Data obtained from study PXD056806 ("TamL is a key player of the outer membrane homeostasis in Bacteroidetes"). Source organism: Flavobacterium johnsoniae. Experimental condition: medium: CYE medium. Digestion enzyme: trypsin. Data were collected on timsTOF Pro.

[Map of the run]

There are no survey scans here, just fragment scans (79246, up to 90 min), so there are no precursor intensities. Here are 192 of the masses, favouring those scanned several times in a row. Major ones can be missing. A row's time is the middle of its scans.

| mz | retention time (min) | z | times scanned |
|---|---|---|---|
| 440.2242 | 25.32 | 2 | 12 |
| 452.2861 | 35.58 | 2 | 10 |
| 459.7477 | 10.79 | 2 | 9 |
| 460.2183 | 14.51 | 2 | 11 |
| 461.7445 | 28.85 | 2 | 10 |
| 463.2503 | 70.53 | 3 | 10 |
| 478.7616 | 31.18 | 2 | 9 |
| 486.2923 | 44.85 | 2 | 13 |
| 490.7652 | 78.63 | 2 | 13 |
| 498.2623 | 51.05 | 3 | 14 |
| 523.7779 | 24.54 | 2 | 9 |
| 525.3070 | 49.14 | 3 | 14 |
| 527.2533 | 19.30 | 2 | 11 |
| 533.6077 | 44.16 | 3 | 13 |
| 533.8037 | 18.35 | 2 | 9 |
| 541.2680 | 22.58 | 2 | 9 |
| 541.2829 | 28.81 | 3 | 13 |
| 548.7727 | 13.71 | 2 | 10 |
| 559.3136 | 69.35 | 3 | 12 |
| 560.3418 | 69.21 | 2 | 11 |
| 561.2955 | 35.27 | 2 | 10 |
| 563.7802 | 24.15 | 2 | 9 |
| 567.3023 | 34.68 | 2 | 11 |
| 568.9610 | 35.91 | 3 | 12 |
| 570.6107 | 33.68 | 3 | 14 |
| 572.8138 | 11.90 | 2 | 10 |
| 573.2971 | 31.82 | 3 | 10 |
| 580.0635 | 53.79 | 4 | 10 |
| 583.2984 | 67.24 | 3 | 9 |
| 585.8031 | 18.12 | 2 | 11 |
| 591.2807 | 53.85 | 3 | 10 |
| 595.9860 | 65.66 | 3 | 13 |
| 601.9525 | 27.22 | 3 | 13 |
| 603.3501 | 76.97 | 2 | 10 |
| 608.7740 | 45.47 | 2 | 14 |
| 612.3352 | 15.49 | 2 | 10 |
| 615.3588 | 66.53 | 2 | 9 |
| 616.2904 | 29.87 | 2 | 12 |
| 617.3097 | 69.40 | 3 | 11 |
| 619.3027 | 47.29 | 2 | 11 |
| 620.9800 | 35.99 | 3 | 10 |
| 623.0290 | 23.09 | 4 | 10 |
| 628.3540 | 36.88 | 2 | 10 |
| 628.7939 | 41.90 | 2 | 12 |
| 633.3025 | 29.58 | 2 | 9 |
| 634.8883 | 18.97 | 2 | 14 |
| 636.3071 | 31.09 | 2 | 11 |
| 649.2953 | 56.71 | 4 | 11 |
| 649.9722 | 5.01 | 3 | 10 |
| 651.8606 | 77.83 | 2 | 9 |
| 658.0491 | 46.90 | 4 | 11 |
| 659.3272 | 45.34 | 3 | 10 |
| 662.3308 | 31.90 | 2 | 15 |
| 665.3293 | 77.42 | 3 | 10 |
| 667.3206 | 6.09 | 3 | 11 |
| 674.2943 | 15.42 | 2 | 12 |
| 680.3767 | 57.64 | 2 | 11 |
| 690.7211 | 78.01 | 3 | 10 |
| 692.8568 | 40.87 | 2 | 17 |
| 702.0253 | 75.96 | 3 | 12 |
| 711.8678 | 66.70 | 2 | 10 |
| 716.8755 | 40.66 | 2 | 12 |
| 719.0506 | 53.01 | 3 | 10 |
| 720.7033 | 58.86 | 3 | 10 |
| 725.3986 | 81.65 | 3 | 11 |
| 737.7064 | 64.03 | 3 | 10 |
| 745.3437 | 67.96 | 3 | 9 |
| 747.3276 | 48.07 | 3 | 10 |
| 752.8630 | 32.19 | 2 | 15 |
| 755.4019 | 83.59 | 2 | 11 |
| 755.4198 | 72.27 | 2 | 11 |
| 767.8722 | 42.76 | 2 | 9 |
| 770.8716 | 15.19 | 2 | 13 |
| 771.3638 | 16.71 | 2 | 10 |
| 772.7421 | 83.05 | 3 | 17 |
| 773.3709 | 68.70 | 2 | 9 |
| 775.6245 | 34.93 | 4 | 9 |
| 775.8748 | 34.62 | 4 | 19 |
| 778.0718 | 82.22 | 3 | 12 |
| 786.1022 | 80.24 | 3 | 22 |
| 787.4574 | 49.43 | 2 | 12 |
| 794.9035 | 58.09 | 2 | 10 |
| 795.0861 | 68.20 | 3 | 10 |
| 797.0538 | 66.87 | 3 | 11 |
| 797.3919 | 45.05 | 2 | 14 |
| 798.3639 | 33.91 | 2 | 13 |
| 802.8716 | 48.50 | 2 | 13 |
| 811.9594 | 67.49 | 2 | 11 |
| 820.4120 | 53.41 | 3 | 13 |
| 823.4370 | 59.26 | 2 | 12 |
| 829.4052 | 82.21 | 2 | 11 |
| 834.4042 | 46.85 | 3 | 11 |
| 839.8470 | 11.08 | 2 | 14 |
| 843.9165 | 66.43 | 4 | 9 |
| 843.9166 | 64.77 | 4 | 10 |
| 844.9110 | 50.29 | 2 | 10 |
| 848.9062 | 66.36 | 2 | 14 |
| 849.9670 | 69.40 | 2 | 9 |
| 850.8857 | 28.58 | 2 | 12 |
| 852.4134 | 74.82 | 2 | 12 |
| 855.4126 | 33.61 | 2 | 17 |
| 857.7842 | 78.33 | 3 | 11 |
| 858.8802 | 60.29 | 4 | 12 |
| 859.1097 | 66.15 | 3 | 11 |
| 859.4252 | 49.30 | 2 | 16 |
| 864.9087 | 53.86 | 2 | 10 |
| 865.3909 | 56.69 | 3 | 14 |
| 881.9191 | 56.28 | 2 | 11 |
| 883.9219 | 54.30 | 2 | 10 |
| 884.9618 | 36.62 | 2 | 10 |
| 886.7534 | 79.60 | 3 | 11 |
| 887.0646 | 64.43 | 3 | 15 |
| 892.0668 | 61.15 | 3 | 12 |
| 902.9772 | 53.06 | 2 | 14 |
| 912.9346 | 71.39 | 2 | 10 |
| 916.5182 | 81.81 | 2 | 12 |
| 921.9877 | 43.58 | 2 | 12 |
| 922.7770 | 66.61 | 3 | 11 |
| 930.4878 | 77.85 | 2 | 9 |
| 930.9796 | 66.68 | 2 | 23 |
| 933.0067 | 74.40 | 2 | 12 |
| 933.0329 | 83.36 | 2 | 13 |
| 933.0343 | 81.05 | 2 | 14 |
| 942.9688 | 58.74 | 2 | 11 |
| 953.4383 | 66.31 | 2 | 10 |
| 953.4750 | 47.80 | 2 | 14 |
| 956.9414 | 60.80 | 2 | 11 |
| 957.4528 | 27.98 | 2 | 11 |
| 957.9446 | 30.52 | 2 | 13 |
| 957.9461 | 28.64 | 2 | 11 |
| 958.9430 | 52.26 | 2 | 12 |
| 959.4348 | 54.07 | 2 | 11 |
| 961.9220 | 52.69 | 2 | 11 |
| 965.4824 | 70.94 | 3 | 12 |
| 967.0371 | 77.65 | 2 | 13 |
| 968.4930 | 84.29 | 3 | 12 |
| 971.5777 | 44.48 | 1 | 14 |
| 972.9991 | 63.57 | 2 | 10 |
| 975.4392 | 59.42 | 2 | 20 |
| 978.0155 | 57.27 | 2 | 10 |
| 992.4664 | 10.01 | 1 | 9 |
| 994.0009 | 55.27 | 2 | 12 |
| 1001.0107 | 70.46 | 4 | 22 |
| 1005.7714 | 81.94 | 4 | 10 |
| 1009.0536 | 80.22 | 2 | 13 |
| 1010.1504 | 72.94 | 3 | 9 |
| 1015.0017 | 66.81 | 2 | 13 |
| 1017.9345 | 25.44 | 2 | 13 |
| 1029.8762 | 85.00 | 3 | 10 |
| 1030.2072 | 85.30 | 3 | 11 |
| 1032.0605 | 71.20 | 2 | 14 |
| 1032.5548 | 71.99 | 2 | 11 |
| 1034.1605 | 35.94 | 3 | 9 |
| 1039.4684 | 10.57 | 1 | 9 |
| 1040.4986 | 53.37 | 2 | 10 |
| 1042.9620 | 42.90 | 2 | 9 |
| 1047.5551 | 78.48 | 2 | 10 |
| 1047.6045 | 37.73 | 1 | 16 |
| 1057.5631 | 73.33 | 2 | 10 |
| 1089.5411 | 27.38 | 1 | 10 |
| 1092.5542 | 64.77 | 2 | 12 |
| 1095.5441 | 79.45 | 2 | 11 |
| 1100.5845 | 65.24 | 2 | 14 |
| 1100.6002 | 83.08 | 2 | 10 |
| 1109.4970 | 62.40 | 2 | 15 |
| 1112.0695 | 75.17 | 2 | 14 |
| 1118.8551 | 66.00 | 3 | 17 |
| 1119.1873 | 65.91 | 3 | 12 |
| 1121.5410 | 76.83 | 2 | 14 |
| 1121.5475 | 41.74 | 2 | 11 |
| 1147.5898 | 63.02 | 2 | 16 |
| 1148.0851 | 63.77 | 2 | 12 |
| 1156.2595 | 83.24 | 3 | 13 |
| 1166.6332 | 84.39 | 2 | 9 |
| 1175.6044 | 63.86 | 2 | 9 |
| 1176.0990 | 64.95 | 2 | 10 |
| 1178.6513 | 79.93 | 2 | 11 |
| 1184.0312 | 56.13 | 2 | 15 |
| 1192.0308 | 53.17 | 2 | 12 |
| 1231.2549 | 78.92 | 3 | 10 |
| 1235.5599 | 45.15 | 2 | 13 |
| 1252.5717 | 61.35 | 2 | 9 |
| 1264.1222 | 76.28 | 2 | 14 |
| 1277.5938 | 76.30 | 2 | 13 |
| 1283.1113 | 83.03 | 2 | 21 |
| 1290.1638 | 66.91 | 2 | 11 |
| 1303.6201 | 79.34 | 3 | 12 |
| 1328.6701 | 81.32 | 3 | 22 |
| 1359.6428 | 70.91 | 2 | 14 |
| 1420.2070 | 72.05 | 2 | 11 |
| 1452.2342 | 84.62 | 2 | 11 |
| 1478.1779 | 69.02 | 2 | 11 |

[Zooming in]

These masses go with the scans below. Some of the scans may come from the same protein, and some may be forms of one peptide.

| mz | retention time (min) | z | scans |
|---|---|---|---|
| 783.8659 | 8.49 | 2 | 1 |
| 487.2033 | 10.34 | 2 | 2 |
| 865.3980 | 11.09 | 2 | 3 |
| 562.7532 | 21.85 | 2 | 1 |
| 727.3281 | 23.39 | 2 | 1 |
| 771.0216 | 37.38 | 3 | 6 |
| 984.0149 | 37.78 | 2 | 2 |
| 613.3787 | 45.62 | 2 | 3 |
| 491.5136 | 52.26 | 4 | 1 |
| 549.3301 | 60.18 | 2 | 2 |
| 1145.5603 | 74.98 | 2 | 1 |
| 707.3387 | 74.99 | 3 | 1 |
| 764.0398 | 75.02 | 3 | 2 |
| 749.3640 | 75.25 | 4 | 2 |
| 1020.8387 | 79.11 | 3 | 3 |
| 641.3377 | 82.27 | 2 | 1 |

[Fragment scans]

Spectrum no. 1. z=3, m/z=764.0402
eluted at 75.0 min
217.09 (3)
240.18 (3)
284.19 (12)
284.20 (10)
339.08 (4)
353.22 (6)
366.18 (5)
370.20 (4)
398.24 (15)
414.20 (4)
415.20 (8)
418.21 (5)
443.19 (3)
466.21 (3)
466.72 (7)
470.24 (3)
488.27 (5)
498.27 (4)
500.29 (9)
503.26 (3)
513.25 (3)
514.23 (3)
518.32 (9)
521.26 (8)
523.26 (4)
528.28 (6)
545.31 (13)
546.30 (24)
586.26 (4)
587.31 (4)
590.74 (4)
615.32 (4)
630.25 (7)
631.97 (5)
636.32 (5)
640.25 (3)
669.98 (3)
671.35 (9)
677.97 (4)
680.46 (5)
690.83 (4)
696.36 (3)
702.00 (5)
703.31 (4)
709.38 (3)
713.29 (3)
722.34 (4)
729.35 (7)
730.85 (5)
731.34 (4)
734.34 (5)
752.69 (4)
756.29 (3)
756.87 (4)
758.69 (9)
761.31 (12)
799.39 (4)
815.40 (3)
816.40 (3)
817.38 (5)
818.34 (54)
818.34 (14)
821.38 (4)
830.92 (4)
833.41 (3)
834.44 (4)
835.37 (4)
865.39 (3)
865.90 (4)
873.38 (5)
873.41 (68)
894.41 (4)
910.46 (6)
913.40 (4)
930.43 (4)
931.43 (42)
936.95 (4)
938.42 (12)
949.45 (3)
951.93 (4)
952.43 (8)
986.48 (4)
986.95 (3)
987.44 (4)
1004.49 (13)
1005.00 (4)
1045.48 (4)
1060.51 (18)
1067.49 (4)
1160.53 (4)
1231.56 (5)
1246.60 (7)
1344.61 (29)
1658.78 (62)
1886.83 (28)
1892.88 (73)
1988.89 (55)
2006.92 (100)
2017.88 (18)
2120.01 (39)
Rank 1: GIINFSNSINADIIGMC[Carbamidomethyl]THGR
Reliability: high
Next best: none
Source protein: UspA domain protein (Fjoh_1627, A5FJF6)
What each peak is: b3 at 284.20, b4 at 398.24, y8^2 at 466.21, y4 at 470.24, b5-NH3 at 528.28, b5 at 545.31, b6-NH3 at 615.32, y13^2 at 729.35, y6 at 761.31, b8-H2O at 815.40, b8-NH3 at 816.40, y7 at 818.34, y15-NH3^2 at 821.38, b8 at 833.41, y16^2 at 873.41, y8-H2O at 913.40, y8 at 931.43, y17-NH3^2 at 938.42, y19^2 at 1060.51, b12 at 1246.60, y12 at 1344.61, y15 at 1658.78, y17 at 1892.88, y18-H2O at 1988.89, y18 at 2006.92, y19 at 2120.01

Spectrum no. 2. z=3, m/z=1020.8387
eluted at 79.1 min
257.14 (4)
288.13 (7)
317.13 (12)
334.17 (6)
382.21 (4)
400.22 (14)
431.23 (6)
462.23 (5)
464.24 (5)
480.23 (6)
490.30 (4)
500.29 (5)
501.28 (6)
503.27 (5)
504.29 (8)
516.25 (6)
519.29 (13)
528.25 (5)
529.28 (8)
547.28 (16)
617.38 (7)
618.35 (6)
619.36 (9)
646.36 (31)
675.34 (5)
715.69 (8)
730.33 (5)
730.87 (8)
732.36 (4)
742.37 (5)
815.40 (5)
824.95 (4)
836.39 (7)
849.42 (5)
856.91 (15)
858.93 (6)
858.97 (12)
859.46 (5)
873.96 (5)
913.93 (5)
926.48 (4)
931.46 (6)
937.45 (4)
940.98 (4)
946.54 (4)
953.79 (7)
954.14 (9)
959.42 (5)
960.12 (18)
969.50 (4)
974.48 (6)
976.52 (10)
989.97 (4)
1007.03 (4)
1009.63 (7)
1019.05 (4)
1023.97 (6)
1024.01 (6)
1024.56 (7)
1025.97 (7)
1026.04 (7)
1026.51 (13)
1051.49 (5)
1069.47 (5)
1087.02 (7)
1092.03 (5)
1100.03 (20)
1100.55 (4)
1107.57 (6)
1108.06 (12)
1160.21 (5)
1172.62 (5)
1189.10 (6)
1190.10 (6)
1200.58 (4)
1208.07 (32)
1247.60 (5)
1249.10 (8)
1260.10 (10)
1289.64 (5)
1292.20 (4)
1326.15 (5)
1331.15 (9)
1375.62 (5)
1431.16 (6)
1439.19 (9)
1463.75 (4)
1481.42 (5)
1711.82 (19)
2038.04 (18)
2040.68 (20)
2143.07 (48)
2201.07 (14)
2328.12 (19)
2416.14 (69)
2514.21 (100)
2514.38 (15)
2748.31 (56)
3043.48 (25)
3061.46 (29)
Rank 1: ALQSFVSEFNLINYSTHIYNDTNIEK
Reliability: fairly high
Next best: none
Source protein: UspA domain protein (Fjoh_1627, A5FJF6)
What each peak is: b4-H2O at 382.21, b4 at 400.22, a5 at 519.29, b5-H2O at 529.28, b5 at 547.28, b6 at 646.36, y7-H2O at 815.40, y16^2 at 969.50, b18-H2O^2 at 1024.01, y17^2 at 1026.51, y18^2 at 1100.03, y20^2 at 1208.07, y21-NH3^2 at 1249.10, y22^2 at 1331.15, b13 at 1463.75, y19 at 2328.12, y21 at 2514.21, y23 at 2748.31

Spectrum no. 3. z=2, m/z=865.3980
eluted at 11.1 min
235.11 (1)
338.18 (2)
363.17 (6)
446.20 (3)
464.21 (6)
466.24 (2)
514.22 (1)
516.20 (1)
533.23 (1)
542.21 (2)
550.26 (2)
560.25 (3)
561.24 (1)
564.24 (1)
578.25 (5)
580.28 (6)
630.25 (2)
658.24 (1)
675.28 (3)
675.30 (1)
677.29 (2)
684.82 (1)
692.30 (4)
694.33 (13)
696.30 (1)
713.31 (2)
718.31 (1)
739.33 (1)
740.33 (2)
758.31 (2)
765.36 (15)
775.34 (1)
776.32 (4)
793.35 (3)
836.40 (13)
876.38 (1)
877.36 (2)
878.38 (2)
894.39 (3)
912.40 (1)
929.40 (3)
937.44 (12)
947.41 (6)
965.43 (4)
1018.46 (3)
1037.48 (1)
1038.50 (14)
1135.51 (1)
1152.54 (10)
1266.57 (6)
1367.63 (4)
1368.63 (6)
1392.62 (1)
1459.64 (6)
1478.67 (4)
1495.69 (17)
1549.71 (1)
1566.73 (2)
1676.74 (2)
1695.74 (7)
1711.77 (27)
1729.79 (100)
Rank 1: YAQTNNTTAANNQYR
Reliability: high
Next best: none
Source protein: Vitellogenin II (SAMN05444388_102518, A0A1M5JG88)
What each peak is: b2 at 235.11, y2 at 338.18, b3 at 363.17, b4-H2O at 446.20, b4 at 464.21, y3 at 466.24, a5 at 550.26, b5-H2O at 560.25, b5 at 578.25, y4 at 580.28, b6-NH3 at 675.28, b6 at 692.30, y5 at 694.33, y13-H2O^2 at 739.33, y6 at 765.36, b7-H2O at 775.34, b7-NH3 at 776.32, b7 at 793.35, y7 at 836.40, b8-H2O at 876.38, b8-NH3 at 877.36, b8 at 894.39, y8 at 937.44, b9-H2O at 947.41, b9 at 965.43, b10-H2O at 1018.46, y9 at 1038.50, y10-NH3 at 1135.51, y10 at 1152.54, y11 at 1266.57, y12 at 1367.63, y12 isotope at 1368.63, b13 at 1392.62, y13-NH3 at 1478.67, y13 at 1495.69, y14-NH3 at 1549.71, y14 at 1566.73, p at 1729.79

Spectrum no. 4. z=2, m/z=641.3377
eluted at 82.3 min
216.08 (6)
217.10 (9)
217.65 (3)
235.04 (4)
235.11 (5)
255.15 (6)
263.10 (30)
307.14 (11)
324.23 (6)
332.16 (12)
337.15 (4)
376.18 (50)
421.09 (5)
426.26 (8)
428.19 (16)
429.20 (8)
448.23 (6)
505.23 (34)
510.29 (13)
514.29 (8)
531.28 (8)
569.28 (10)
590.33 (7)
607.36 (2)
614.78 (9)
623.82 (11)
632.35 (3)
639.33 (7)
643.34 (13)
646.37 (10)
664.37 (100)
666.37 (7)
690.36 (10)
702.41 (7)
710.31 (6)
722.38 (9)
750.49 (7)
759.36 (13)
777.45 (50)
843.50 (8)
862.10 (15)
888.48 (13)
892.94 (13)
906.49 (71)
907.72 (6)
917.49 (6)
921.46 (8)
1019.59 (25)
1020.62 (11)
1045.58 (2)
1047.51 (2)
Rank 1: DFLELGELFAK
Reliability: high
Next best: none
Source protein: succinate dehydrogenase (SAMN05444388_109143, A0A1M5S6G5)
What each peak is: a2 at 235.11, b2 at 263.10, b3 at 376.18, int(ELGE) at 429.20, b4 at 505.23, y9^2 at 510.29, y5-NH3 at 590.33, y5 at 607.36, y6-H2O at 646.37, y6 at 664.37, y7 at 777.45, y8-H2O at 888.48, y8 at 906.49, y9 at 1019.59

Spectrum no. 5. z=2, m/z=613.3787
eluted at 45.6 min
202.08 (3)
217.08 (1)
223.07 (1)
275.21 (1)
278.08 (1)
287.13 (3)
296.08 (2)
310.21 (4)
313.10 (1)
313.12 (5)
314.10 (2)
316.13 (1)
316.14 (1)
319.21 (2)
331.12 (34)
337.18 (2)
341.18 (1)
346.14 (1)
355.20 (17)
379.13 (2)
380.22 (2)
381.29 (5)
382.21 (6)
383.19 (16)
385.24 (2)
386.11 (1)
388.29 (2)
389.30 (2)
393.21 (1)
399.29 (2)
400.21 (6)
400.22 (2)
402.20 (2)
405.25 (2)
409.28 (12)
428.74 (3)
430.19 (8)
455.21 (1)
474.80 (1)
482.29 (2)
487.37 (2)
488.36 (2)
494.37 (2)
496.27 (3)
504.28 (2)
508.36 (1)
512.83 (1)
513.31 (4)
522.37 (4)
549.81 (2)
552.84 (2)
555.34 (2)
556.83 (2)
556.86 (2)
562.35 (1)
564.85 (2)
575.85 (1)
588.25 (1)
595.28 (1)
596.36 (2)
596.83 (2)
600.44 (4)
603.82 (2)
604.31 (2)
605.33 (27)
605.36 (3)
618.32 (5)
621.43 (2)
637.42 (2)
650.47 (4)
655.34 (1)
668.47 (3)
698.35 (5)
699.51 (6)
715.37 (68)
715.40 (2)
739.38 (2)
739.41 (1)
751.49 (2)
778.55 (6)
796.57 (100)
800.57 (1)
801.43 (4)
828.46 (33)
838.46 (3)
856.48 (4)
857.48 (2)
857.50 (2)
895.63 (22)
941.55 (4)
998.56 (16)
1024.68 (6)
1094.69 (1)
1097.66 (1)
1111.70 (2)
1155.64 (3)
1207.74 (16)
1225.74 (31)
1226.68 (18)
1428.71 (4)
Rank 1: NSEVPVLVIKK
Reliability: high
Next best: none
Source protein: UspA domain protein (Fjoh_1627, A5FJF6)
What each peak is: b2 at 202.08, y2 at 275.21, int(PVL) at 310.21, b3-H2O at 313.12, b3-NH3 at 314.10, b3 at 331.12, y3 at 388.29, a4 at 402.20, int(VPVL) at 409.28, b4 at 430.19, y4 at 487.37, y9^2 at 512.83, int(PVLVI) at 522.37, y5 at 600.44, y6 at 699.51, b7 at 739.41, y7 at 796.57, b8 at 838.46, y8 at 895.63, y9 at 1024.68, y10-NH3 at 1094.69, y10 at 1111.70, p at 1225.74
Probably mixed in: QTGILPNSELR, 2+, precursor 614.34. Ions: b3 at 287.13, b4 at 400.21, y5 at 618.32, y6 at 715.37, y7 at 828.46, y9 at 998.56

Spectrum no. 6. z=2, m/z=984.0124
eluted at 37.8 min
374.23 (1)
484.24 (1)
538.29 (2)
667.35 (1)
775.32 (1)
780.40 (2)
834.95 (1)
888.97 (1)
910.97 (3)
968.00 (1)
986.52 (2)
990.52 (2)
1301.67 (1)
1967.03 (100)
Rank 1: PSDAVLHKEPLNYENIK
Reliability: fairly high
Next best: none
Source protein: succinate dehydrogenase (SAMN05444388_109143, A0A1M5S6G5)
What each peak is: y3 at 374.23, y6 at 780.40, b16^2 at 910.97, y8 at 990.52, b12 at 1301.67, p at 1967.03

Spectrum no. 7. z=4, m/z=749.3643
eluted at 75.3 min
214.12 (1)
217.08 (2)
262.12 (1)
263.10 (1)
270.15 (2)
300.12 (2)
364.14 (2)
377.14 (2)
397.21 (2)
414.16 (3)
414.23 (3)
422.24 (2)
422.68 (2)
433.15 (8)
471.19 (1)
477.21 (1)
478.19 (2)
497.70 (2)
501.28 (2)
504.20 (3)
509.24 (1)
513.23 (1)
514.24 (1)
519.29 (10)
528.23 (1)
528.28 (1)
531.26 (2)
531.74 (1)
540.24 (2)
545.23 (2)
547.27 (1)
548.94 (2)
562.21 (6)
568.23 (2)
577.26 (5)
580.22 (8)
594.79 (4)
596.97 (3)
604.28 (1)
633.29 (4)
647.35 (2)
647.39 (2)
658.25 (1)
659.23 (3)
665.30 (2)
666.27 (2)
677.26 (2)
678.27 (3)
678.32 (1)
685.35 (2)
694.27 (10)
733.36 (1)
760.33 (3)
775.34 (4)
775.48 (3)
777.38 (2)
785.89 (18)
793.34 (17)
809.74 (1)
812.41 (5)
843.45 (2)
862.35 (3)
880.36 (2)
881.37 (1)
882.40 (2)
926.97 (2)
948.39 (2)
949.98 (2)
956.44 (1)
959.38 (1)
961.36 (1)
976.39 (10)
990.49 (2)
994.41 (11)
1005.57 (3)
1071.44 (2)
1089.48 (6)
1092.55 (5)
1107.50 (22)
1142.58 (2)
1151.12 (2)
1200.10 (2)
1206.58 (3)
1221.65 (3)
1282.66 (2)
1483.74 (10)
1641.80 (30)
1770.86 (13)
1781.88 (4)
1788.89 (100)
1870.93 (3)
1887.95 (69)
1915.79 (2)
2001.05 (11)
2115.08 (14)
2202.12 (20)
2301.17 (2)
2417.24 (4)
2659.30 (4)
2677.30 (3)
Rank 1: DTTDFNVSNIVFASDFTDETKKPFQK
Reliability: high
Next best: none
Source protein: UspA domain protein (Fjoh_1627, A5FJF6)
What each peak is: int(NV) at 214.12, b2 at 217.08, int(FN) at 262.12, int(DF) at 263.10, b3-H2O at 300.12, int(VSNI) at 414.23, y3 at 422.24, b4 at 433.15, int(TDFN) at 478.19, y4-H2O at 501.28, y4 at 519.29, b5-H2O at 562.21, b5 at 580.22, y15^3 at 596.97, y5 at 647.39, a6 at 666.27, b6 at 694.27, y6 at 775.48, y13-NH3^2 at 777.38, y13^2 at 785.89, b7 at 793.34, y14-H2O^2 at 812.41, b8-H2O at 862.35, b8 at 880.36, b9-H2O at 976.39, b9 at 994.41, y8 at 1005.57, b10-H2O at 1089.48, y19-H2O^2 at 1092.55, b10 at 1107.50, y20-NH3^2 at 1142.58, b11 at 1206.58, y10 at 1221.65, y12 at 1483.74, y14 at 1641.80, y15-H2O at 1770.86, y15 at 1788.89, y16-NH3 at 1870.93, y16 at 1887.95, y17 at 2001.05, y18 at 2115.08, y19 at 2202.12, y20 at 2301.17, y23-H2O at 2659.30, y23 at 2677.30

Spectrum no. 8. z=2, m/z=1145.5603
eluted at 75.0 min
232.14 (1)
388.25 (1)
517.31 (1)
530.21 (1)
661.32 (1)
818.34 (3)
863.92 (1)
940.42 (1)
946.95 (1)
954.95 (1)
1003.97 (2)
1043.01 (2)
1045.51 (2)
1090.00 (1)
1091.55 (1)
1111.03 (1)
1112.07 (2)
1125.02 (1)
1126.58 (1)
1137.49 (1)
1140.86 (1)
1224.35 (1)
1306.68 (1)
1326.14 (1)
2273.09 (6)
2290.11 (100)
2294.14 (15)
Rank 1: GIINFSNSINADIIGMC[Carbamidomethyl]THGR
Reliability: low
Next best: none
Source protein: UspA domain protein (Fjoh_1627, A5FJF6), if the peptide is right
What each peak is: y2 at 232.14, y7 at 818.34, y17^2 at 946.95, y18^2 at 1003.97, p at 2290.11

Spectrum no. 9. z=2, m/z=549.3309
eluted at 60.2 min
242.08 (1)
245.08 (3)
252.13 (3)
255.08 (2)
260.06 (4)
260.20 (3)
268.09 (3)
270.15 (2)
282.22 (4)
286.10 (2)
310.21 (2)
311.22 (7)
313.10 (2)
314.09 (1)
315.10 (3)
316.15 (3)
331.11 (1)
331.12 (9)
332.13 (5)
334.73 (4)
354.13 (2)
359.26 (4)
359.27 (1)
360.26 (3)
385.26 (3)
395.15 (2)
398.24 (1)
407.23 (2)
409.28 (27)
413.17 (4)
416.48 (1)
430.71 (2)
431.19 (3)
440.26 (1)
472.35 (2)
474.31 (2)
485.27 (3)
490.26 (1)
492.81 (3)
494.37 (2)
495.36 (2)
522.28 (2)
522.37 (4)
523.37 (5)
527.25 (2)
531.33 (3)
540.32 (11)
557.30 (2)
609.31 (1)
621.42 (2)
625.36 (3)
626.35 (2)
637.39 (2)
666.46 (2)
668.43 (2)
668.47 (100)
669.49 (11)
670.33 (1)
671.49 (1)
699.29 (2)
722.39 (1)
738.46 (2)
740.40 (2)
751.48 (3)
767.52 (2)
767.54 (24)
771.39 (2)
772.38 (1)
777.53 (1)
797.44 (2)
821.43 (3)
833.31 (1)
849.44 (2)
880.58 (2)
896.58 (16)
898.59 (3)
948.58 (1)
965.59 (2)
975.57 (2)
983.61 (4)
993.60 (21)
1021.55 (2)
Against scan 5, this peptide measures about 128.10 Da lighter. The peaks in common include scan 5's b3. Shifted by that mass: that scan's y3 to 260.20 (y2 here), y4 to 359.26 (y3 here), y5 to 472.35 (y4 here), y7 to 668.47 (y6 here), y8 to 767.54 (y7 here).
Rank 1: NSEVPVLVIK
Reliability: high
Next best: none
Source protein: UspA domain protein (Fjoh_1627, A5FJF6)
What each peak is: y2 at 260.20, int(PVL) at 310.21, int(SEV) at 316.15, b3 at 331.12, y3 at 359.26, int(VPVL) at 409.28, b4-NH3 at 413.17, y4 at 472.35, b5 at 527.25, p-H2O^2 at 540.32, y6 at 668.47, y7 at 767.54, b8-NH3 at 821.43, y8 at 896.58, y9-H2O at 965.59, y9 at 983.61

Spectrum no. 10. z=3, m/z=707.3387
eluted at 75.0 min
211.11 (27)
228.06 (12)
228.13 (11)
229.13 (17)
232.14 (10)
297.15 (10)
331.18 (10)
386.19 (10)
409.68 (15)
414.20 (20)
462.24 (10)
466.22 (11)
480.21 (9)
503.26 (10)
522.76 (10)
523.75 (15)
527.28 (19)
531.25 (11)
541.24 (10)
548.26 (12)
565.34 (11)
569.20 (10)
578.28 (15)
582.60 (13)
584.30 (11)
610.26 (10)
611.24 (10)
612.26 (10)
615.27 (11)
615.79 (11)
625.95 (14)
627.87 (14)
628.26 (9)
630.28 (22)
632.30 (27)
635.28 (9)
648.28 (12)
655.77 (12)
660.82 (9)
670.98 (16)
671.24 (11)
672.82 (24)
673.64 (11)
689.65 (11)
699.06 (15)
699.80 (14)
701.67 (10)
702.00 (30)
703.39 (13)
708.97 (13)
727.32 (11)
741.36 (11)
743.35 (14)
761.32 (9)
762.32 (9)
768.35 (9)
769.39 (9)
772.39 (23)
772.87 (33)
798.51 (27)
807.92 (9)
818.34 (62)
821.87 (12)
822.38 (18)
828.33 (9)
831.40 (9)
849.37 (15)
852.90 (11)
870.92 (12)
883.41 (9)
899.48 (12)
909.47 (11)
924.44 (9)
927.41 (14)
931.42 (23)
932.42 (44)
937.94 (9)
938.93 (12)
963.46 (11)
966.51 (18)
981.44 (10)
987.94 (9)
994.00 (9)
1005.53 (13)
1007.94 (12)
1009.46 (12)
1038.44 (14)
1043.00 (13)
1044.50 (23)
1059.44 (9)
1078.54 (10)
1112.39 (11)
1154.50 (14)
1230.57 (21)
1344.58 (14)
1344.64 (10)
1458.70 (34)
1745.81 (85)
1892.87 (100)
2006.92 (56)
Against scan 1, the neutral mass is about 170.10 Da lighter. Shared peaks include that scan's y6, y7, y8, y8^2, y12, y17 and y18.
Rank 1: INFSNSINADIIGMC[Carbamidomethyl]THGR
Reliability: high
Next best: none
Source protein: UspA domain protein (Fjoh_1627, A5FJF6)
What each peak is: b2-NH3 at 211.11, b2 at 228.13, y2 at 232.14, y7^2 at 409.68, int(INAD) at 414.20, b4 at 462.24, y8^2 at 466.22, y9^2 at 522.76, y5-H2O at 612.26, y11^2 at 615.79, y5 at 630.28, y12^2 at 672.82, p-NH3^3 at 701.67, y6 at 761.32, y14^2 at 772.87, y7 at 818.34, y8 at 931.42, y17-H2O^2 at 937.94, y9 at 1044.50, y11 at 1230.57, y12 at 1344.64, y16 at 1745.81, y17 at 1892.87, y18 at 2006.92

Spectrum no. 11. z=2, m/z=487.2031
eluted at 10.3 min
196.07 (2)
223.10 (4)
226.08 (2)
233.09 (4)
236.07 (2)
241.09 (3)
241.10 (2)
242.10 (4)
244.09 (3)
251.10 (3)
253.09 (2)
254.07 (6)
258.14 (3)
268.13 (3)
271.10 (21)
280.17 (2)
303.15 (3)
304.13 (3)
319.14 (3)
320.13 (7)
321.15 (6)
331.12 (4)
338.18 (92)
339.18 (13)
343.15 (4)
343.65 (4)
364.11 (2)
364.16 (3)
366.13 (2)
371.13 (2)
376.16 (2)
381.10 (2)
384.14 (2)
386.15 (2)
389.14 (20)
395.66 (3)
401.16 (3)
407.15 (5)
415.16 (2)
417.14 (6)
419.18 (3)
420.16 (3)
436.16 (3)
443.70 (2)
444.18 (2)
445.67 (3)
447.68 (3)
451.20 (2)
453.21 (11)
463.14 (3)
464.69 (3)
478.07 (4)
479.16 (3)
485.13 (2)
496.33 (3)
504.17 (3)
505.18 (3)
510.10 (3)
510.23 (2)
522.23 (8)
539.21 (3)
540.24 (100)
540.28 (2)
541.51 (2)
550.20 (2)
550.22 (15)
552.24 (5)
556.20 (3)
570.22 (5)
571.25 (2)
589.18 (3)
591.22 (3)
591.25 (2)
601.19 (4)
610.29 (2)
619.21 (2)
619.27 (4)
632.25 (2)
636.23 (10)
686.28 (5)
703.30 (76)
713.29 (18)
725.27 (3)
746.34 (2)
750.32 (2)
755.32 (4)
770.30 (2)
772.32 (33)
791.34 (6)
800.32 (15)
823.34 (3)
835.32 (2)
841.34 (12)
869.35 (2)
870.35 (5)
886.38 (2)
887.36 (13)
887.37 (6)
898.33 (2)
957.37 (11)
Rank 1: SNS[Dehydrated]YSDYR
Reliability: fairly high
Next best: none
Source protein: Vitellogenin II (SAMN05444388_102518, A0A1M5JG88)
What each peak is: int(S[Dehydrated]Y) at 233.09, int(YS) at 251.10, b3-H2O at 253.09, b3-NH3 at 254.07, b3 at 271.10, y2-NH3 at 321.15, y2 at 338.18, y5-H2O^2 at 343.15, int(YSD) at 366.13, b4-NH3 at 417.14, y3 at 453.21, b5-NH3 at 504.17, y4-H2O at 522.23, y4 at 540.24, b6 at 636.23, y5-NH3 at 686.28, y5 at 703.30, y6 at 772.32, y7-NH3 at 869.35, y7 at 886.38

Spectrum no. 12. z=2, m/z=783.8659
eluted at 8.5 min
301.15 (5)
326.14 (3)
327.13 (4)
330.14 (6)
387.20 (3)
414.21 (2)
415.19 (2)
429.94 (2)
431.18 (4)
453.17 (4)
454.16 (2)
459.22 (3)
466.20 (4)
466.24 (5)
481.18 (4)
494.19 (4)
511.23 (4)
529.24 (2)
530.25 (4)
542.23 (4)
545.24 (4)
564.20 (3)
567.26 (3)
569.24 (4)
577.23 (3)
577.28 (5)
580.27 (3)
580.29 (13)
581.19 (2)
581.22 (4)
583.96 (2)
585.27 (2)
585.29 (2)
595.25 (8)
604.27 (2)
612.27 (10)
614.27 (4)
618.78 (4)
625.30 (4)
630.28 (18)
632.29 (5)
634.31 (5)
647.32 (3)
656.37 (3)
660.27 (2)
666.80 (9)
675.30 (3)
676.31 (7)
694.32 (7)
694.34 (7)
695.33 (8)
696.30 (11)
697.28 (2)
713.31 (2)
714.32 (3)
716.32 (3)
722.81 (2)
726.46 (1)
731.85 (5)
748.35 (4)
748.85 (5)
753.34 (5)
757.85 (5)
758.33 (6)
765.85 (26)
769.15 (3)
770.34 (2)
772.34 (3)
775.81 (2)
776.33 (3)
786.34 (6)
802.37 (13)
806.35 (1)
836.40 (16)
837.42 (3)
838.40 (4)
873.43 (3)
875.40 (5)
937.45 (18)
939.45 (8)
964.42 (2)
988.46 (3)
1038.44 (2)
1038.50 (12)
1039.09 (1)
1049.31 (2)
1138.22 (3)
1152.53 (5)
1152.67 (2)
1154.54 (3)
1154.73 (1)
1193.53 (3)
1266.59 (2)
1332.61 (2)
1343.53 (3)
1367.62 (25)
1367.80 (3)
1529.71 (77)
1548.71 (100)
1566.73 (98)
Relative to scan 3, the neutral mass is about 163.06 Da lighter. Recurring here: that scan's y4, y5, y7, y8, y9, y10, y11 and y12. Moved by the same mass: scan 3's b4 to 301.15 (b3 here), b5 to 415.19 (b4 here), b6 to 529.24 (b5 here), b7 to 630.28 (b6 here), b9 to 802.37 (b8 here).
Rank 1: AQTNNTTAANNQYR
Reliability: high
Next best: none
Source protein: Vitellogenin II (SAMN05444388_102518, A0A1M5JG88)
What each peak is: b3 at 301.15, int(TNN) at 330.14, a4 at 387.20, b4 at 415.19, y3 at 466.24, b5-H2O at 511.23, b5 at 529.24, y4 at 580.29, b6-H2O at 612.27, b6 at 630.28, y12-H2O^2 at 675.30, y5 at 694.32, b7-H2O at 713.31, y13^2 at 748.35, y13^2 isotope at 748.85, b8 at 802.37, y7 at 836.40, y8 at 937.45, y9 at 1038.50, y10 at 1152.53, y11 at 1266.59, y12 at 1367.62, p at 1566.73

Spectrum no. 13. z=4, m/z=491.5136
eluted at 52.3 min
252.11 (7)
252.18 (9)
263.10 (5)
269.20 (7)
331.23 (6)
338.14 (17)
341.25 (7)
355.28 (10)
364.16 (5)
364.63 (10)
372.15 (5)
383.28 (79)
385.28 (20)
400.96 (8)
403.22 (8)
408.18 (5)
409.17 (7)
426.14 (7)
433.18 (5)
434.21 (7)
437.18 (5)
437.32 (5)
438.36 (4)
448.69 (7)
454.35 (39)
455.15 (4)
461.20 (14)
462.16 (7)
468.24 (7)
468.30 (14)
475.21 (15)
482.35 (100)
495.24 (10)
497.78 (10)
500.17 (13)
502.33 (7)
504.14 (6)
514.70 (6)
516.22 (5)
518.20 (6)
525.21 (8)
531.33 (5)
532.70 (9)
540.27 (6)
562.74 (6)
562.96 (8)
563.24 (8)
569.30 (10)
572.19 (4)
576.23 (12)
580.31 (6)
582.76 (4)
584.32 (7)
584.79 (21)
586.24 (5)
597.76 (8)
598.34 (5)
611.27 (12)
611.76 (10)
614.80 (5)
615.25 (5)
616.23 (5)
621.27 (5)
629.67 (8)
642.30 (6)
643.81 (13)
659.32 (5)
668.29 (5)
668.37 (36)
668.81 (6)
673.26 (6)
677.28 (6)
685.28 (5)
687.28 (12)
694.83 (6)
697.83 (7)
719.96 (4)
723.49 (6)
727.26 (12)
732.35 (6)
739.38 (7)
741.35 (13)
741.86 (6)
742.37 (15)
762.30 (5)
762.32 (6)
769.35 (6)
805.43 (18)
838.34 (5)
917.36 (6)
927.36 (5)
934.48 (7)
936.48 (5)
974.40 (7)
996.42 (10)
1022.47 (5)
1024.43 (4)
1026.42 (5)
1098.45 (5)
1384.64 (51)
Rank 1: RILVPTDFSEHAEHALK
Reliability: high
Next best: none
Source protein: UspA domain protein (Fjoh_1627, A5FJF6)
What each peak is: b2-H2O at 252.18, y3 at 331.23, a3 at 355.28, b3 at 383.28, y7^2 at 403.22, a4 at 454.35, int(PTDF) at 461.20, y4 at 468.30, int(HAEH) at 475.21, b4 at 482.35, y5-NH3 at 580.31, y10^2 at 584.79, y11^2 at 642.30, y6 at 668.37, int(PTDFSE) at 677.28, y13-H2O^2 at 732.35, b13-H2O^2 at 739.38, y13^2 at 741.35, y7 at 805.43, y8 at 934.48, y12 at 1384.64

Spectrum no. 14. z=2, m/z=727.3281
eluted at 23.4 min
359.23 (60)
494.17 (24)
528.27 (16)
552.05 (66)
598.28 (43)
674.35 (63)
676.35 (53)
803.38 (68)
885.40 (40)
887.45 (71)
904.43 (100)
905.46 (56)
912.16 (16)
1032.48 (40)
Rank 1: EEYQTEEGEALR
Reliability: high
Next best: none
Source protein: succinate dehydrogenase (SAMN05444388_109143, A0A1M5S6G5)
What each peak is: y3 at 359.23, y5-NH3 at 528.27, y10^2 at 598.28, y6 at 674.35, y7 at 803.38, y8 at 904.43, y9 at 1032.48

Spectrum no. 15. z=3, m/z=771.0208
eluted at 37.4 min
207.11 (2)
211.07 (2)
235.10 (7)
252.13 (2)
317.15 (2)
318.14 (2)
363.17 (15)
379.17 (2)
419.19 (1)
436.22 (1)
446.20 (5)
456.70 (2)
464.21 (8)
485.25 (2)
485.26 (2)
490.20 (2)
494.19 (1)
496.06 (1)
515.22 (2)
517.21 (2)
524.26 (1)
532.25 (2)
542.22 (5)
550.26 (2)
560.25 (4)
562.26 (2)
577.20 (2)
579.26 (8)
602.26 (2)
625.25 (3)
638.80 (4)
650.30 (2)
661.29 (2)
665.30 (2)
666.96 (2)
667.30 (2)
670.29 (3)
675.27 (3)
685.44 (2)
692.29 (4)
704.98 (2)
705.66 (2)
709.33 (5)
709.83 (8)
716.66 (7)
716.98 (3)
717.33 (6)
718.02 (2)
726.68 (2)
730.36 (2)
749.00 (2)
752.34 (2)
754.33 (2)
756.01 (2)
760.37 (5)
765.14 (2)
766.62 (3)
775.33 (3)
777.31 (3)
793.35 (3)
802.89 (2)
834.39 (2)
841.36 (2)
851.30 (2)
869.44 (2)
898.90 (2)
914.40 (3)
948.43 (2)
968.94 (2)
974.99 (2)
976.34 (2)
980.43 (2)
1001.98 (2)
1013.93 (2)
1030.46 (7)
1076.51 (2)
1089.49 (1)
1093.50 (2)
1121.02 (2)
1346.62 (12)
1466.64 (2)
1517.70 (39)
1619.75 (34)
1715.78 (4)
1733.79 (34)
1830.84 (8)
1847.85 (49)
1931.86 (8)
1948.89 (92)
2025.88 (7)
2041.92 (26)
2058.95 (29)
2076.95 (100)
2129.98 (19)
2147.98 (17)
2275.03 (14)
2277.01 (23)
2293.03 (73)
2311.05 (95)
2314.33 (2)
Against scan 3, this peptide measures about 581.26 Da heavier. Recurring here: scan 3's b2, b3, b4, b6 and b7. Shifted by that mass: that scan's y6 to 1346.62 (y10 here), y9 to 1619.75 (y13 here), y10 to 1733.79 (y14 here), y11 to 1847.85 (y15 here), y12 to 1948.89 (y16 here).
Rank 1: YAQTNNTTAANNQYRDYFR
Reliability: high
Next best: none
Source protein: Vitellogenin II (SAMN05444388_102518, A0A1M5JG88)
What each peak is: a2 at 207.11, b2 at 235.10, int(NTT) at 317.15, b3 at 363.17, a4 at 436.22, b4-H2O at 446.20, b4 at 464.21, y3 at 485.25, y7^2 at 524.26, b5-H2O at 560.25, y16^3 at 650.30, y10-NH3^2 at 665.30, b6-NH3 at 675.27, b6 at 692.29, y11^2 at 709.33, y11^2 isotope at 709.83, y18^3 at 716.66, b7-H2O at 775.33, b7 at 793.35, y10 at 1346.62, y13 at 1619.75, y14-H2O at 1715.78, y14 at 1733.79, y15-NH3 at 1830.84, y15 at 1847.85, y16-NH3 at 1931.86, y16 at 1948.89, y17-H2O at 2058.95, y17 at 2076.95, y18-H2O at 2129.98, y18 at 2147.98, p at 2311.05

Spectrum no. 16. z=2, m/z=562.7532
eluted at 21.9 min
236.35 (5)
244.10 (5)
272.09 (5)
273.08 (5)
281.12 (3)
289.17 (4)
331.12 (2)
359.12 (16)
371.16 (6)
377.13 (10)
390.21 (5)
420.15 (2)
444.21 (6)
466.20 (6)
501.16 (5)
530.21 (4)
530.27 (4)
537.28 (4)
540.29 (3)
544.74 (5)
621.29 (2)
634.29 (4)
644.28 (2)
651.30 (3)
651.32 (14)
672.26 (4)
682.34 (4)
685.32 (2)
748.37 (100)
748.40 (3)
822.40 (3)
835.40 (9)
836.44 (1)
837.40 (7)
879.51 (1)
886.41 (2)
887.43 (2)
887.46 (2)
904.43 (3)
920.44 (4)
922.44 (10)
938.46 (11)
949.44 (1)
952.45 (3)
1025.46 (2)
Rank 1: DSSSPNFTNR
Reliability: high
Next best: none
Source protein: Vitellogenin II (SAMN05444388_102518, A0A1M5JG88)
What each peak is: b3-H2O at 272.09, y2 at 289.17, b4-H2O at 359.12, b4 at 377.13, y3 at 390.21, y4 at 537.28, y5-NH3 at 634.29, y5 at 651.32, y6 at 748.37, y7 at 835.40, y8-H2O at 904.43, y8 at 922.44

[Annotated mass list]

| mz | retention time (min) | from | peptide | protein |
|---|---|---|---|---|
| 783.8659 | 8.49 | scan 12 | AQTNNTTAANNQYR | Vitellogenin II (A0A1M5JG88) |
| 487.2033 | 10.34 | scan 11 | SNS[Dehydrated]YSDYR | Vitellogenin II (A0A1M5JG88) |
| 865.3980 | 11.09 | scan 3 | YAQTNNTTAANNQYR | Vitellogenin II (A0A1M5JG88) |
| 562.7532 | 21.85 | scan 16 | DSSSPNFTNR | Vitellogenin II (A0A1M5JG88) |
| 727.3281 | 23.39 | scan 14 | EEYQTEEGEALR | succinate dehydrogenase (A0A1M5S6G5) |
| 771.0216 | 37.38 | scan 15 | YAQTNNTTAANNQYRDYFR | Vitellogenin II (A0A1M5JG88) |
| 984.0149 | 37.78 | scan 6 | PSDAVLHKEPLNYENIK | succinate dehydrogenase (A0A1M5S6G5) |
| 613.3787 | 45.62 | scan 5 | NSEVPVLVIKK | UspA domain protein (A5FJF6) |
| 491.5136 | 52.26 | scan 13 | RILVPTDFSEHAEHALK | UspA domain protein (A5FJF6) |
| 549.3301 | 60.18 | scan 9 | NSEVPVLVIK | UspA domain protein (A5FJF6) |
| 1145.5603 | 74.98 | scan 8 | GIINFSNSINADIIGMC[Carbamidomethyl]THGR (uncertain) | UspA domain protein (A5FJF6), if the peptide is right |
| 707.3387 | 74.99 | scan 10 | INFSNSINADIIGMC[Carbamidomethyl]THGR | UspA domain protein (A5FJF6) |
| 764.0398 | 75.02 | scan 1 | GIINFSNSINADIIGMC[Carbamidomethyl]THGR | UspA domain protein (A5FJF6) |
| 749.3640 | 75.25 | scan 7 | DTTDFNVSNIVFASDFTDETKKPFQK | UspA domain protein (A5FJF6) |
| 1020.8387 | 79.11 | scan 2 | ALQSFVSEFNLINYSTHIYNDTNIEK | UspA domain protein (A5FJF6) |
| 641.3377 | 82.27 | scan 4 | DFLELGELFAK | succinate dehydrogenase (A0A1M5S6G5) |

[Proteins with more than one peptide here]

- Scans 1, 2, 5, 7, 9, 10 and 13: 7 peptides of UspA domain protein (Fjoh_1627, A5FJF6). These scans cover residues 3-19, 132-168 and 200-246 of its 274 residues. Scan 8 may belong here too.
- Scans 3, 11, 12, 15 and 16: 5 peptides of Vitellogenin II (SAMN05444388_102518, A0A1M5JG88). These scans cover residues 49-67, 239-246 and 257-266 of its 343 residues.
- Scans 4, 6 and 14: 3 peptides of succinate dehydrogenase (SAMN05444388_109143, A0A1M5S6G5). These scans cover residues 590-600, 615-626 and 643-659 of its 666 residues.